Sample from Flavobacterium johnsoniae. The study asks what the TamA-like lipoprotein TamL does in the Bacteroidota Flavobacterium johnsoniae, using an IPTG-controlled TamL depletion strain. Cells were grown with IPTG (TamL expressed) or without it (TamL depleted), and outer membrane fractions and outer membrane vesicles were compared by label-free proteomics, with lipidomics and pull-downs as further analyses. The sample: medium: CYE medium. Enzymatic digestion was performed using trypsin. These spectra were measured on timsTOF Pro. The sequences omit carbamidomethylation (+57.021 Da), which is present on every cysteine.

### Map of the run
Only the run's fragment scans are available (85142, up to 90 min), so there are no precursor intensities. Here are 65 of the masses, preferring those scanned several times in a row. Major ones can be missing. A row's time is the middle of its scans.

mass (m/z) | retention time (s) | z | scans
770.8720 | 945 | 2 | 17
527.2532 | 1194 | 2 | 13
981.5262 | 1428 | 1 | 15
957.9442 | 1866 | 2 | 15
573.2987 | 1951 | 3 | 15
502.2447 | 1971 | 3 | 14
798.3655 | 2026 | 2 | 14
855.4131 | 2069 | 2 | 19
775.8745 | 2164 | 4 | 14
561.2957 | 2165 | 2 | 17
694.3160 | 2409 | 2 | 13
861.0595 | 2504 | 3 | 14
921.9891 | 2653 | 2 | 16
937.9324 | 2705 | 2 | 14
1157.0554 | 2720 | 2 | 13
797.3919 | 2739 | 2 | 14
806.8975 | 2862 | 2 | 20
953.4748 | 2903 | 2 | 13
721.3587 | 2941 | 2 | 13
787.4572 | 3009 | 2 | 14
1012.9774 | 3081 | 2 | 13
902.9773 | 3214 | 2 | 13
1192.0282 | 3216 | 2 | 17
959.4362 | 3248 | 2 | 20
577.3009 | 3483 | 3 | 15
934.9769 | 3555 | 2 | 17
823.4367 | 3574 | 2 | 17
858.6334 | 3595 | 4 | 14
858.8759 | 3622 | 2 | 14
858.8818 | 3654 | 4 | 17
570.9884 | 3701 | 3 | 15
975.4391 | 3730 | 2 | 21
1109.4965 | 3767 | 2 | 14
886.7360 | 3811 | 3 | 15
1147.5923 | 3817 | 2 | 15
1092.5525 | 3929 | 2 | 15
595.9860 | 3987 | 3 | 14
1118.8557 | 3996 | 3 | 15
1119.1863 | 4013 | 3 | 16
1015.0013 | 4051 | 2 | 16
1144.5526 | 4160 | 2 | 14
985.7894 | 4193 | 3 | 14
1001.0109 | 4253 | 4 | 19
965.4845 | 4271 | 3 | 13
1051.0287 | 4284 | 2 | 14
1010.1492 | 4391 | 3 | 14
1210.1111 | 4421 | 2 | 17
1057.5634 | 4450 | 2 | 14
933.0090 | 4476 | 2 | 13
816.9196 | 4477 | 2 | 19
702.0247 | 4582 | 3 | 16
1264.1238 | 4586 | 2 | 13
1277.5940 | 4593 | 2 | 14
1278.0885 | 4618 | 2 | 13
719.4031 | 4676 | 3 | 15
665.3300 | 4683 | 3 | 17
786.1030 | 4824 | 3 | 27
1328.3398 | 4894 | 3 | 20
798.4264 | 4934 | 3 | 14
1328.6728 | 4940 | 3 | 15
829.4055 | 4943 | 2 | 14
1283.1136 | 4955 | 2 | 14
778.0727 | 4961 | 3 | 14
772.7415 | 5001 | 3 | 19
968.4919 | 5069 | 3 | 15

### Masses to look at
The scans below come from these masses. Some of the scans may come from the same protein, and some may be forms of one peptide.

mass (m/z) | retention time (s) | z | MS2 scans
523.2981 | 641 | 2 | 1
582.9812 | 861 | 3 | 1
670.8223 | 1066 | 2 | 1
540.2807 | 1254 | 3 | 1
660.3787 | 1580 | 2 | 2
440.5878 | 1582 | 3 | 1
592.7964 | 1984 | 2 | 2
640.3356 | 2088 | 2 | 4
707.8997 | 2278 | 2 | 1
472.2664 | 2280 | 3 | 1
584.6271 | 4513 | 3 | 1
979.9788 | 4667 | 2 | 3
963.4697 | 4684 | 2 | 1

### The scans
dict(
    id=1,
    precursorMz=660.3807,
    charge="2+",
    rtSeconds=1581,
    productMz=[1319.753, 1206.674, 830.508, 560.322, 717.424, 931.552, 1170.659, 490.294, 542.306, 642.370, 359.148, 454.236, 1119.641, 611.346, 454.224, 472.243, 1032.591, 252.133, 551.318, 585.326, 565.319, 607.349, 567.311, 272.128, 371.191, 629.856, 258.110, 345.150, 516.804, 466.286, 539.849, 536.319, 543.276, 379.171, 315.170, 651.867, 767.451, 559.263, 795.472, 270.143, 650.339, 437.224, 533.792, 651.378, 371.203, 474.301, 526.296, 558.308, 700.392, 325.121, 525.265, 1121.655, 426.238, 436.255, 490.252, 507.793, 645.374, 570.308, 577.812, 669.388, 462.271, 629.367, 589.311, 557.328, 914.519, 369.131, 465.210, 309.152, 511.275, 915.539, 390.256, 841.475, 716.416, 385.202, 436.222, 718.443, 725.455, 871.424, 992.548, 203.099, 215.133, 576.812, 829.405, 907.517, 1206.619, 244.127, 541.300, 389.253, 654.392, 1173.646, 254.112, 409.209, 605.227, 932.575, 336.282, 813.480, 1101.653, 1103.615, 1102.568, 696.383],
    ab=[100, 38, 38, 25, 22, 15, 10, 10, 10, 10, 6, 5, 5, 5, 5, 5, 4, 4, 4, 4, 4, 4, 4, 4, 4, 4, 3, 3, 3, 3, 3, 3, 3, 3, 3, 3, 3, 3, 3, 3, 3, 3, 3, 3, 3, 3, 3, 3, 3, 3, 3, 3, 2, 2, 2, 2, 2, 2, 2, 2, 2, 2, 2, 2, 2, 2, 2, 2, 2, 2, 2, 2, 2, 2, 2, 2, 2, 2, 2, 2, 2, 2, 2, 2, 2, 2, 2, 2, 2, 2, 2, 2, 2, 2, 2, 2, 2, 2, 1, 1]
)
Peptide: LSSTTLLNTNKK (firm)
From: TonB-dependent receptor (Fjoh_1696, A5FJ96)
Annotation: 270.143 is b3-H2O | 371.191 is b4-H2O | 389.253 is y3 | 466.286 is y8++ | 472.243 is b5-H2O | 490.252 is b5 | 490.294 is y4 | 507.793 is y9-H2O++ | 516.804 is y9++ | 551.318 is y10-H2O++ | 560.322 is y10++ | 585.326 is b6-H2O | 651.378 is precursor-H2O++ | 651.867 is precursor-NH3++ | 700.392 is y6-NH3 | 716.416 is b7 | 717.424 is y6 | 813.480 is y7-NH3 | 830.508 is y7 | 914.519 is y8-NH3 | 931.552 is y8 | 1032.591 is y9 | 1119.641 is y10 | 1173.646 is b11 | 1206.674 is y11 | 1319.753 is precursor

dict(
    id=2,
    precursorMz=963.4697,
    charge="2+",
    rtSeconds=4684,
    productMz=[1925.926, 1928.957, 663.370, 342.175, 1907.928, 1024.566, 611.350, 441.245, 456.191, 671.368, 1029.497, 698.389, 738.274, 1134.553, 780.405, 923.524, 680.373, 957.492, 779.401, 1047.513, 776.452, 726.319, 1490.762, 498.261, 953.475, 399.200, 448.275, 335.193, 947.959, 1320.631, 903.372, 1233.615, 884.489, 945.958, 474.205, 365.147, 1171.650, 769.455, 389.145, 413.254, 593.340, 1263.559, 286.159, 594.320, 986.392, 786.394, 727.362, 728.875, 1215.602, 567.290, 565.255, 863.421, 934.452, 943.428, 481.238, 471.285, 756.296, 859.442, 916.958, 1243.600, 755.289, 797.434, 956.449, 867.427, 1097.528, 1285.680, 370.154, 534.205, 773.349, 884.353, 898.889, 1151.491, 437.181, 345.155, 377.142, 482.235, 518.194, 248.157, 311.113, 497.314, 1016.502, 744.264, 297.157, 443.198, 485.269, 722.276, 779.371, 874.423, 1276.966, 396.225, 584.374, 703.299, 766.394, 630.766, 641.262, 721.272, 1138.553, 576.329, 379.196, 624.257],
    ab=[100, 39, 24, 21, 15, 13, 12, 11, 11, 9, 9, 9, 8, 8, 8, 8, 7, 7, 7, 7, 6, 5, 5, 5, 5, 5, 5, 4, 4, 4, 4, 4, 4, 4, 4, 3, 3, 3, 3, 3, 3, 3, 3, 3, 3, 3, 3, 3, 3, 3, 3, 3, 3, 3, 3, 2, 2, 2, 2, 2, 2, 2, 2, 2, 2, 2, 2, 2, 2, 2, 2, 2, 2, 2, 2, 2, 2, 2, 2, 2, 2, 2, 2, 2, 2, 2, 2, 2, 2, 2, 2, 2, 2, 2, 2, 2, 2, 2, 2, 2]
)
Peptide: YGFSDANFTFLSQISTK (firm)
From: TonB-dependent receptor (Fjoh_1696, A5FJ96)
Annotation: 248.157 is y2 | 335.193 is y3 | 437.181 is b4-H2O | 448.275 is y4 | 576.329 is y5 | 641.262 is b6 | 663.370 is y6 | 727.362 is y13-H2O++ | 738.274 is b7-NH3 | 755.289 is b7 | 776.452 is y7 | 884.353 is b8-H2O | 923.524 is y8 | 986.392 is b9-NH3 | 1024.566 is y9 | 1171.650 is y10 | 1263.559 is b11 | 1285.680 is y11 | 1925.926 is precursor

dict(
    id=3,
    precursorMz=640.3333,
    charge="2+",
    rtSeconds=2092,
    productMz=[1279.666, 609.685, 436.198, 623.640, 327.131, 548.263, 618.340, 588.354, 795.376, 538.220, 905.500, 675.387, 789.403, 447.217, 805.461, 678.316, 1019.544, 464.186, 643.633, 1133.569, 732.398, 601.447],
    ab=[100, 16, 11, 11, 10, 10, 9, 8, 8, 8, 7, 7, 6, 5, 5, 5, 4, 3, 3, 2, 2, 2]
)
Peptide: none found

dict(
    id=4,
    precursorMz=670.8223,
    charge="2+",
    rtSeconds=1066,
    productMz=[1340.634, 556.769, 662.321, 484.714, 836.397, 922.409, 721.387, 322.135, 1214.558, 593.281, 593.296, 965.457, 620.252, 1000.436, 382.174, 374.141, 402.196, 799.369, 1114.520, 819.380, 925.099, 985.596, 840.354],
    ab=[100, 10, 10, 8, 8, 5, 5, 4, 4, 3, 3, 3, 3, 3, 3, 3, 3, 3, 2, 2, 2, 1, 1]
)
Peptide: DIEFDKSSSNAK (good)
From: TonB-dependent receptor (Fjoh_1696, A5FJ96)
Annotation: 402.196 is y4-NH3 | 556.769 is y10++ | 593.296 is y6 | 620.252 is b5 | 721.387 is y7 | 819.380 is y8-NH3 | 836.397 is y8 | 922.409 is b8 | 965.457 is y9-H2O | 1340.634 is precursor

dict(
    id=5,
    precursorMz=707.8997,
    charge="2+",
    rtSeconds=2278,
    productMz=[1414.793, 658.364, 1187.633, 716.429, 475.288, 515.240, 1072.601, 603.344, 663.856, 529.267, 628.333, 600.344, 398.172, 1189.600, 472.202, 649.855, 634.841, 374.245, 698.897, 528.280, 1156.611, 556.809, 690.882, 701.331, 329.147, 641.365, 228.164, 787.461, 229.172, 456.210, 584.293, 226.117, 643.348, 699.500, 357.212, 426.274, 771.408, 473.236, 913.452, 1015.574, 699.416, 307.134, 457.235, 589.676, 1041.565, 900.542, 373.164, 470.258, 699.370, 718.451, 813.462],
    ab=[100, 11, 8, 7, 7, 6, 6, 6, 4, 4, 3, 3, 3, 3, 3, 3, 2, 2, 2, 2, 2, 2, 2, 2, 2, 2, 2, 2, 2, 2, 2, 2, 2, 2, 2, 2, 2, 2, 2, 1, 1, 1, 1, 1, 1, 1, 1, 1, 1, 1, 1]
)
Peptide: VKDGDLALQTNLK (firm)
From: TonB-dependent receptor (Fjoh_1696, A5FJ96)
Annotation: 357.212 is y3-NH3 | 374.245 is y3 | 475.288 is y4 | 515.240 is b5 | 603.344 is y5 | 628.333 is b6 | 634.841 is b12++ | 649.855 is y12-NH3++ | 658.364 is y12++ | 698.897 is precursor-H2O++ | 699.370 is b7 | 699.416 is y6-NH3 | 716.429 is y6 | 787.461 is y7 | 900.542 is y8 | 1015.574 is y9 | 1041.565 is b10 | 1072.601 is y10 | 1187.633 is y11 | 1414.793 is precursor

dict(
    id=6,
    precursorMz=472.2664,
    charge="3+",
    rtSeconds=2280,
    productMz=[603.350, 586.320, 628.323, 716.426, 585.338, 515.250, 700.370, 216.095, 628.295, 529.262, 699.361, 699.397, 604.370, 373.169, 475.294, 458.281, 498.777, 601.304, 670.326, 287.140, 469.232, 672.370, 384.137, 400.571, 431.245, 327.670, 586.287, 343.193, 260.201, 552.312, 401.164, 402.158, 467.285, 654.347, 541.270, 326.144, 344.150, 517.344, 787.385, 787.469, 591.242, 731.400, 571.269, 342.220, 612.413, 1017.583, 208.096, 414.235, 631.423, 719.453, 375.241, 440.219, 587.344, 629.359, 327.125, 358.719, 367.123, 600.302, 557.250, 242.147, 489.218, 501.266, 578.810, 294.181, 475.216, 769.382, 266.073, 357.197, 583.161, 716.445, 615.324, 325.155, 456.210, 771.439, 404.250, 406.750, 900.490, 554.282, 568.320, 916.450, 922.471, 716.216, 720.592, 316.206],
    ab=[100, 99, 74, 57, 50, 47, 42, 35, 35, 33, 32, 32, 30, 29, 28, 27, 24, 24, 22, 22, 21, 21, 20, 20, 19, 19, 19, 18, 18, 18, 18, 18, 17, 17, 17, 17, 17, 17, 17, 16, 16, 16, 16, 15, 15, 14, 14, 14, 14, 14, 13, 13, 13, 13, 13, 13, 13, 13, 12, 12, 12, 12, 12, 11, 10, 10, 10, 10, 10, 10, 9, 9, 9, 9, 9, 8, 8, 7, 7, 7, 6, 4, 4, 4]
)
Same neutral mass as scan 5, in a different charge state and at about the same time. Shared peaks include that scan's b5, b6, b7, y4, y5, y6 and y7.
Peptide: VKDGDLALQTNLK (firm)
From: TonB-dependent receptor (Fjoh_1696, A5FJ96)
Annotation: 260.201 is y2 | 343.193 is b3 | 358.719 is y6++ | 401.164 is internal DGDL | 414.235 is internal ALQT | 475.294 is y4 | 515.250 is b5 | 585.338 is y5-H2O | 586.320 is y5-NH3 | 603.350 is y5 | 628.323 is b6 | 699.361 is b7 | 699.397 is y6-NH3 | 716.426 is y6 | 787.469 is y7

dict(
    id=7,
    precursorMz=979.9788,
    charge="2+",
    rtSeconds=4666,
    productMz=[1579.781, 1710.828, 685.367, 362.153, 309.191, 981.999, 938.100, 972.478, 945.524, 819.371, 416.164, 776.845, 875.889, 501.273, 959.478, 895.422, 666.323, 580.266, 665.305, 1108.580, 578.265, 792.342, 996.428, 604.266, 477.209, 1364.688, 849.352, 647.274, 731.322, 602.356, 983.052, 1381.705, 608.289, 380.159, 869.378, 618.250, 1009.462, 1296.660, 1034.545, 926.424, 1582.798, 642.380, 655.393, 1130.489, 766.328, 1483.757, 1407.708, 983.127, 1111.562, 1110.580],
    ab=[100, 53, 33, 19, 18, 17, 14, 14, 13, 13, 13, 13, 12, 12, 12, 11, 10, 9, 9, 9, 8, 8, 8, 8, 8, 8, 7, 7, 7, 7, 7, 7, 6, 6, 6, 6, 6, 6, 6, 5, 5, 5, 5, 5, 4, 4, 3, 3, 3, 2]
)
Peptide: FTMPTSWYFINNNPVK (firm)
From: TonB-dependent receptor (Fjoh_1696, A5FJ96)
Annotation: 362.153 is b3-H2O | 380.159 is b3 | 477.209 is b4 | 578.265 is b5 | 647.274 is b6-H2O | 665.305 is b6 | 685.367 is y6 | 945.524 is y8 | 996.428 is b8-H2O | 1108.580 is y9 | 1364.688 is y11-NH3 | 1381.705 is y11 | 1579.781 is y13 | 1710.828 is y14

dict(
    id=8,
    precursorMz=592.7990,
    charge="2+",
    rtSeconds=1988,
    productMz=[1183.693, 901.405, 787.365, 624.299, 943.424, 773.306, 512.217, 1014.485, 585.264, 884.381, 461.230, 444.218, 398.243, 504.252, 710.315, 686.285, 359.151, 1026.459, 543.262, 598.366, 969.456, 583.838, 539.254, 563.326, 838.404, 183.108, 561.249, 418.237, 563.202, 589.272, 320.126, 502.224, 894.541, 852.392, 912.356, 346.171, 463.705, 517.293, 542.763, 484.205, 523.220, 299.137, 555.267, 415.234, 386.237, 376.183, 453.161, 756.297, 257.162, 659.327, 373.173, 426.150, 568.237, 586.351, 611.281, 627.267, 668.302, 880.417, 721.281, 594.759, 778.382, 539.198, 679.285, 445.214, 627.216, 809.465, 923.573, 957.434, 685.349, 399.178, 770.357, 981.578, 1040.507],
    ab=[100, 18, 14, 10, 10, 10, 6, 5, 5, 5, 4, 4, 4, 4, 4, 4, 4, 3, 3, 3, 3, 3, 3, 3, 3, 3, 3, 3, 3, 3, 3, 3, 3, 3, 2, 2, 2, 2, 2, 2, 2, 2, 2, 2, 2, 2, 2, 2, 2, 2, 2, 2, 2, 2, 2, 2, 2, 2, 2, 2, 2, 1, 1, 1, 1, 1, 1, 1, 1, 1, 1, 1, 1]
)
Peptide: AVLNYYANEK (firm)
From: TonB-dependent receptor (Fjoh_1696, A5FJ96)
Annotation: 373.173 is y3-NH3 | 398.243 is b4 | 444.218 is y4-NH3 | 461.230 is y4 | 512.217 is internal NYYA | 624.299 is y5 | 778.382 is b7-NH3 | 787.365 is y6 | 884.381 is y7-NH3 | 901.405 is y7 | 1014.485 is y8

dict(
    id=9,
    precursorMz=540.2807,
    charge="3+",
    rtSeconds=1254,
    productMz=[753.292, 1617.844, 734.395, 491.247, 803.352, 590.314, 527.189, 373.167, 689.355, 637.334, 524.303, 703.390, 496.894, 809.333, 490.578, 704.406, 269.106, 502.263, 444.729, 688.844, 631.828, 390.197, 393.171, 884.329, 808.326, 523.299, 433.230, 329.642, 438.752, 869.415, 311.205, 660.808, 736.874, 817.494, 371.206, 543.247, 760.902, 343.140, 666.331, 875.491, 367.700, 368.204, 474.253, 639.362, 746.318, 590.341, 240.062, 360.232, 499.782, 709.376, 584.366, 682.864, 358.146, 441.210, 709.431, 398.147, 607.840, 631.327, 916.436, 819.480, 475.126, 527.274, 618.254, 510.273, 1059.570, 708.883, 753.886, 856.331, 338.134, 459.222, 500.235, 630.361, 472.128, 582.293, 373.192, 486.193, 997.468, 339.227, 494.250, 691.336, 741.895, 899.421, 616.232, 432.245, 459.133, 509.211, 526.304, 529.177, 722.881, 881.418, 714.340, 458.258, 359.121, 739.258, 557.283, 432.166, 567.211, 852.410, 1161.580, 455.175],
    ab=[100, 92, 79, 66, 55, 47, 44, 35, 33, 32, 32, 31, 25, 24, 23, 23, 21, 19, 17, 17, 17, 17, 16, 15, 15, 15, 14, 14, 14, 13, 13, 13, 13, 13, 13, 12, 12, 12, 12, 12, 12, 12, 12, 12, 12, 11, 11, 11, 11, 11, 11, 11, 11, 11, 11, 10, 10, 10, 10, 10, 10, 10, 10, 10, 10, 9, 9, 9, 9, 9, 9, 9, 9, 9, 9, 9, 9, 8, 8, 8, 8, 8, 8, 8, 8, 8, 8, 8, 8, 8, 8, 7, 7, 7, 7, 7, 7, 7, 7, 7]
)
Peptide: TTDNKNEILVTQDK (firm)
From: TonB-dependent receptor (Fjoh_1696, A5FJ96)
Annotation: 373.167 is y3-NH3 | 390.197 is y3 | 393.171 is b7-H2O++ | 432.166 is b4 | 459.222 is internal TDNK | 491.247 is y4 | 543.247 is b5-NH3 | 590.314 is y5 | 703.390 is y6 | 708.883 is y12++ | 736.874 is b13++ | 803.352 is b7 | 899.421 is b8-NH3 | 916.436 is b8 | 1059.570 is y9
Likely co-fragmented peptide: MHEEPEMPNYGKR (3+, m/z 539.91): 269.106 is b2 | 360.232 is y3 | 398.147 is b3 | 523.299 is y4 | 527.189 is b4 | 734.395 is y6 | 884.329 is b7

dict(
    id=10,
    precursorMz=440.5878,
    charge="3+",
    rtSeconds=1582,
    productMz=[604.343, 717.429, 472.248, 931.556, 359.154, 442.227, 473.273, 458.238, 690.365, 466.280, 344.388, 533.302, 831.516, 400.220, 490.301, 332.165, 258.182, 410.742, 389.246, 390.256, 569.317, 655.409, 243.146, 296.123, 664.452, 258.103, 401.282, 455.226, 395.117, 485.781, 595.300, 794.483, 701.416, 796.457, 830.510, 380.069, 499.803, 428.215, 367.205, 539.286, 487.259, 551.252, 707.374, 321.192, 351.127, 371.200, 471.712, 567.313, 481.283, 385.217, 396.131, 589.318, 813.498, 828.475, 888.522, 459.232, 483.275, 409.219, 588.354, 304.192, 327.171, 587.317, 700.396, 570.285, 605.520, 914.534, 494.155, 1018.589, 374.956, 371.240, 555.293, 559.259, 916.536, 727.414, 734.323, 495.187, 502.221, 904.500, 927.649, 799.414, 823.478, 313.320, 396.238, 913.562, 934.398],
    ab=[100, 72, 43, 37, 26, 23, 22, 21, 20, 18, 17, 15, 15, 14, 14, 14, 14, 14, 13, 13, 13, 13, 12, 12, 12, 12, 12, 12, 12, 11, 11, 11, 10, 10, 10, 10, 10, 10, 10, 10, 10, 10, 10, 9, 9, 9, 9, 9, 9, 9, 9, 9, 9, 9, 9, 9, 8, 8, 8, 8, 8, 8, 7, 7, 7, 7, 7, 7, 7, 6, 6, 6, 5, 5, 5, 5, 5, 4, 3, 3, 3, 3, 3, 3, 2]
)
The same neutral mass as scan 1, at another charge and at about the same time. Shared peaks include that scan's y3, y4, y6, y7, y8 and y8++.
Peptide: LSSTTLLNTNKK (firm)
From: TonB-dependent receptor (Fjoh_1696, A5FJ96)
Annotation: 258.182 is y2-NH3 | 371.200 is b4-H2O | 371.240 is y3-H2O | 389.246 is y3 | 458.238 is internal NTNK | 466.280 is y8++ | 472.248 is b5-H2O | 473.273 is y4-NH3 | 490.301 is y4 | 587.317 is b11++ | 604.343 is y5 | 700.396 is y6-NH3 | 717.429 is y6 | 813.498 is y7-NH3 | 830.510 is y7 | 913.562 is y8-H2O | 914.534 is y8-NH3 | 931.556 is y8

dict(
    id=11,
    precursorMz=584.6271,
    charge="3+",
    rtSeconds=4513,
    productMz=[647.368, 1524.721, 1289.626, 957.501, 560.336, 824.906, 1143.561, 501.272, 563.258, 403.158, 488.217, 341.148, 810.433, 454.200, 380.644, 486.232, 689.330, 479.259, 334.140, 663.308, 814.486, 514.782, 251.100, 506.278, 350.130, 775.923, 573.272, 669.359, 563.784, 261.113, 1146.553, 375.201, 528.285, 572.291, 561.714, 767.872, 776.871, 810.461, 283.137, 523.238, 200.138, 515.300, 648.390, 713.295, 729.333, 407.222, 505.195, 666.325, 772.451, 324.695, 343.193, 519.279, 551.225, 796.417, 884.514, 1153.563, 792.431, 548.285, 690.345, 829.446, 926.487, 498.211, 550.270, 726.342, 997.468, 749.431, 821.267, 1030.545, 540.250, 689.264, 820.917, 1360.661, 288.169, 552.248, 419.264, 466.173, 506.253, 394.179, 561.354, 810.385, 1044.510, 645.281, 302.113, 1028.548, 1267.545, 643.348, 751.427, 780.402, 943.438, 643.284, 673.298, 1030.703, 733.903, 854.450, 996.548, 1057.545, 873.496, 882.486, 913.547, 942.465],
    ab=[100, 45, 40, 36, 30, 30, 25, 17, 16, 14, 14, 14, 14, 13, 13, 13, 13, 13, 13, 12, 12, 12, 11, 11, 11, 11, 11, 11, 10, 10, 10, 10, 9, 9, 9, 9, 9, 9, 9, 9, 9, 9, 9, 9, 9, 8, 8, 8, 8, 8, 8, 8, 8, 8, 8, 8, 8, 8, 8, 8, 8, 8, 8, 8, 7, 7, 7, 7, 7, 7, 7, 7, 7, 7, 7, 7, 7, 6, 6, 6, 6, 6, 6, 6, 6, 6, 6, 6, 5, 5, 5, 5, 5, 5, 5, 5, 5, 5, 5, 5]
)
Peptide: NLFSFDAFYSGDKLK (firm)
From: TonB-dependent receptor (Fjoh_1696, A5FJ96)
Annotation: 200.138 is a2 | 334.140 is internal FDA | 350.130 is internal SFD | 375.201 is b3 | 479.259 is y8++ | 506.253 is y9-NH3++ | 514.782 is y9++ | 560.336 is y5 | 563.784 is y10-NH3++ | 572.291 is y10++ | 647.368 is y6 | 689.330 is y12++ | 792.431 is y7-H2O | 810.433 is y7 | 957.501 is y8 | 1028.548 is y9 | 1143.561 is y10 | 1360.661 is y12-NH3 | 1524.721 is y13

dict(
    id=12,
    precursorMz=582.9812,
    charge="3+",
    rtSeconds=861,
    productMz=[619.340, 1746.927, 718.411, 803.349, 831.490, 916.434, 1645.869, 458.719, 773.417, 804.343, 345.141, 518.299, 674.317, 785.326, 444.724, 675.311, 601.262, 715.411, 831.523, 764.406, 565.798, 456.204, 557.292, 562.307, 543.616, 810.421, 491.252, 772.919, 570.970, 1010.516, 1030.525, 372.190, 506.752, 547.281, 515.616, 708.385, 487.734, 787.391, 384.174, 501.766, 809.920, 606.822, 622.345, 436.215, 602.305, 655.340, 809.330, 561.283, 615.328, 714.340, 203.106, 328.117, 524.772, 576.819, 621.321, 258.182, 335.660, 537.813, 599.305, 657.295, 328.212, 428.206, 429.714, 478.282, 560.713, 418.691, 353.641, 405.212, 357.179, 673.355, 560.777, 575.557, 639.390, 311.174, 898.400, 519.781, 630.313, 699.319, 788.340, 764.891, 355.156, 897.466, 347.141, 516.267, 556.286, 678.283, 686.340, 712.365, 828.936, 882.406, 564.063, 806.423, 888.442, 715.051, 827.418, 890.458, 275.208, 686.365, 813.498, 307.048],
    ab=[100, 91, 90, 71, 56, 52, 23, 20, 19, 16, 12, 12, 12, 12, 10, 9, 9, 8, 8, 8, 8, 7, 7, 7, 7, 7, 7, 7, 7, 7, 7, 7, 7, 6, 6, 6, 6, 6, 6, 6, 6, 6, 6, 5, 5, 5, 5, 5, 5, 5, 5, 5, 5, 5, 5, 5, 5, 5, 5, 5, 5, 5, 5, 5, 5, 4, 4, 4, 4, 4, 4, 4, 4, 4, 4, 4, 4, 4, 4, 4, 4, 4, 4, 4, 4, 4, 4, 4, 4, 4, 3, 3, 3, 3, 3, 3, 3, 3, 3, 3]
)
Compared with scan 9, this peptide measures about 128.10 Da heavier. Shared peaks include that scan's b7 and b8. Moved by the same mass, divided by the ion's charge: scan 9's y3 to 518.299 (y4 here), y4 to 619.340 (y5 here), y5 to 718.411 (y6 here), y6 to 831.490 (y7 here), y12++ to 772.919 (y13++ here).
Peptide: TTDNKNEILVTQDKK (firm)
From: TonB-dependent receptor (Fjoh_1696, A5FJ96)
Annotation: 203.106 is b2 | 258.182 is y2-NH3 | 275.208 is y2 | 345.141 is internal TQD | 357.179 is internal NEI | 372.190 is internal KNE | 458.719 is b8++ | 506.752 is b9-NH3++ | 515.616 is y13+++ | 518.299 is y4 | 556.286 is b10-NH3++ | 602.305 is y5-NH3 | 615.328 is b11++ | 619.340 is y5 | 657.295 is b6-NH3 | 674.317 is b6 | 715.411 is y12++ | 718.411 is y6 | 764.406 is y13-NH3++ | 772.919 is y13++ | 803.349 is b7 | 813.498 is y7-H2O | 831.490 is y7 | 888.442 is a8 | 916.434 is b8 | 1645.869 is y14 | 1746.927 is precursor

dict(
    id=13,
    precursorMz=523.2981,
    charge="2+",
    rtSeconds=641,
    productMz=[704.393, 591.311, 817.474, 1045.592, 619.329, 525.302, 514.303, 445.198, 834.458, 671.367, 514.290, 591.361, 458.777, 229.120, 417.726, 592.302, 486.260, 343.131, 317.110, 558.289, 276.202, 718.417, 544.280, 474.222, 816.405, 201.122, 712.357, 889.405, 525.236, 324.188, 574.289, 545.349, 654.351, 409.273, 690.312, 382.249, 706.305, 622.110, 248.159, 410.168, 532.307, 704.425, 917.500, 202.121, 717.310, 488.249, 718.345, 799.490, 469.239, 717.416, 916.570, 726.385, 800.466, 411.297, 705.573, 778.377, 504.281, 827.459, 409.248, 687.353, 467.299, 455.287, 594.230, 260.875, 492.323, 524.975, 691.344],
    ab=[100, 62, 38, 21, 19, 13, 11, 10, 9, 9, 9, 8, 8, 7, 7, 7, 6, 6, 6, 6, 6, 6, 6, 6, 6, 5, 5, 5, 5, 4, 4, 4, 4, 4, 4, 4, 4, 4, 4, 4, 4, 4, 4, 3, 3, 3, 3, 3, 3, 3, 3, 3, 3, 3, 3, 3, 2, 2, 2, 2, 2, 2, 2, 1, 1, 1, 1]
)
Peptide: EVIISNDKK (firm)
From: TonB-dependent receptor (Fjoh_1696, A5FJ96)
Annotation: 201.122 is a2 | 229.120 is b2 | 317.110 is internal SND | 324.188 is b3-H2O | 409.248 is y7++ | 455.287 is b4 | 458.777 is y8++ | 486.260 is y4-H2O | 504.281 is y4 | 514.290 is precursor-H2O++ | 574.289 is y5-NH3 | 591.311 is y5 | 704.393 is y6 | 800.466 is y7-NH3 | 817.474 is y7 | 1045.592 is precursor

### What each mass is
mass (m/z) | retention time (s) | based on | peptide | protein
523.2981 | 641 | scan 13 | EVIISNDKK | TonB-dependent receptor (A5FJ96)
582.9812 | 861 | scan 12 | TTDNKNEILVTQDKK | TonB-dependent receptor (A5FJ96)
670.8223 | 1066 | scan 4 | DIEFDKSSSNAK | TonB-dependent receptor (A5FJ96)
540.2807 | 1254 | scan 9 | TTDNKNEILVTQDK | TonB-dependent receptor (A5FJ96)
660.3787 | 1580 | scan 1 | LSSTTLLNTNKK | TonB-dependent receptor (A5FJ96)
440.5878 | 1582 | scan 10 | LSSTTLLNTNKK | TonB-dependent receptor (A5FJ96)
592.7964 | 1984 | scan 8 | AVLNYYANEK | TonB-dependent receptor (A5FJ96)
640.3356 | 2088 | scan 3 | unknown | -
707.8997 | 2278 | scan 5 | VKDGDLALQTNLK | TonB-dependent receptor (A5FJ96)
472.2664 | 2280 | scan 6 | VKDGDLALQTNLK | TonB-dependent receptor (A5FJ96)
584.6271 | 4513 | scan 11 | NLFSFDAFYSGDKLK | TonB-dependent receptor (A5FJ96)
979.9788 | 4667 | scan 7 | FTMPTSWYFINNNPVK | TonB-dependent receptor (A5FJ96)
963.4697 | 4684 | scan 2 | YGFSDANFTFLSQISTK | TonB-dependent receptor (A5FJ96)

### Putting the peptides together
- Scans 1, 2, 4, 5, 6, 7, 8, 9, 10, 11, 12 and 13: 10 peptides of TonB-dependent receptor (Fjoh_1696, A5FJ96). These scans cover residues 106-114, 203-214, 219-230, 290-334, 476-485, 656-671 and 727-741 of its 756 residues.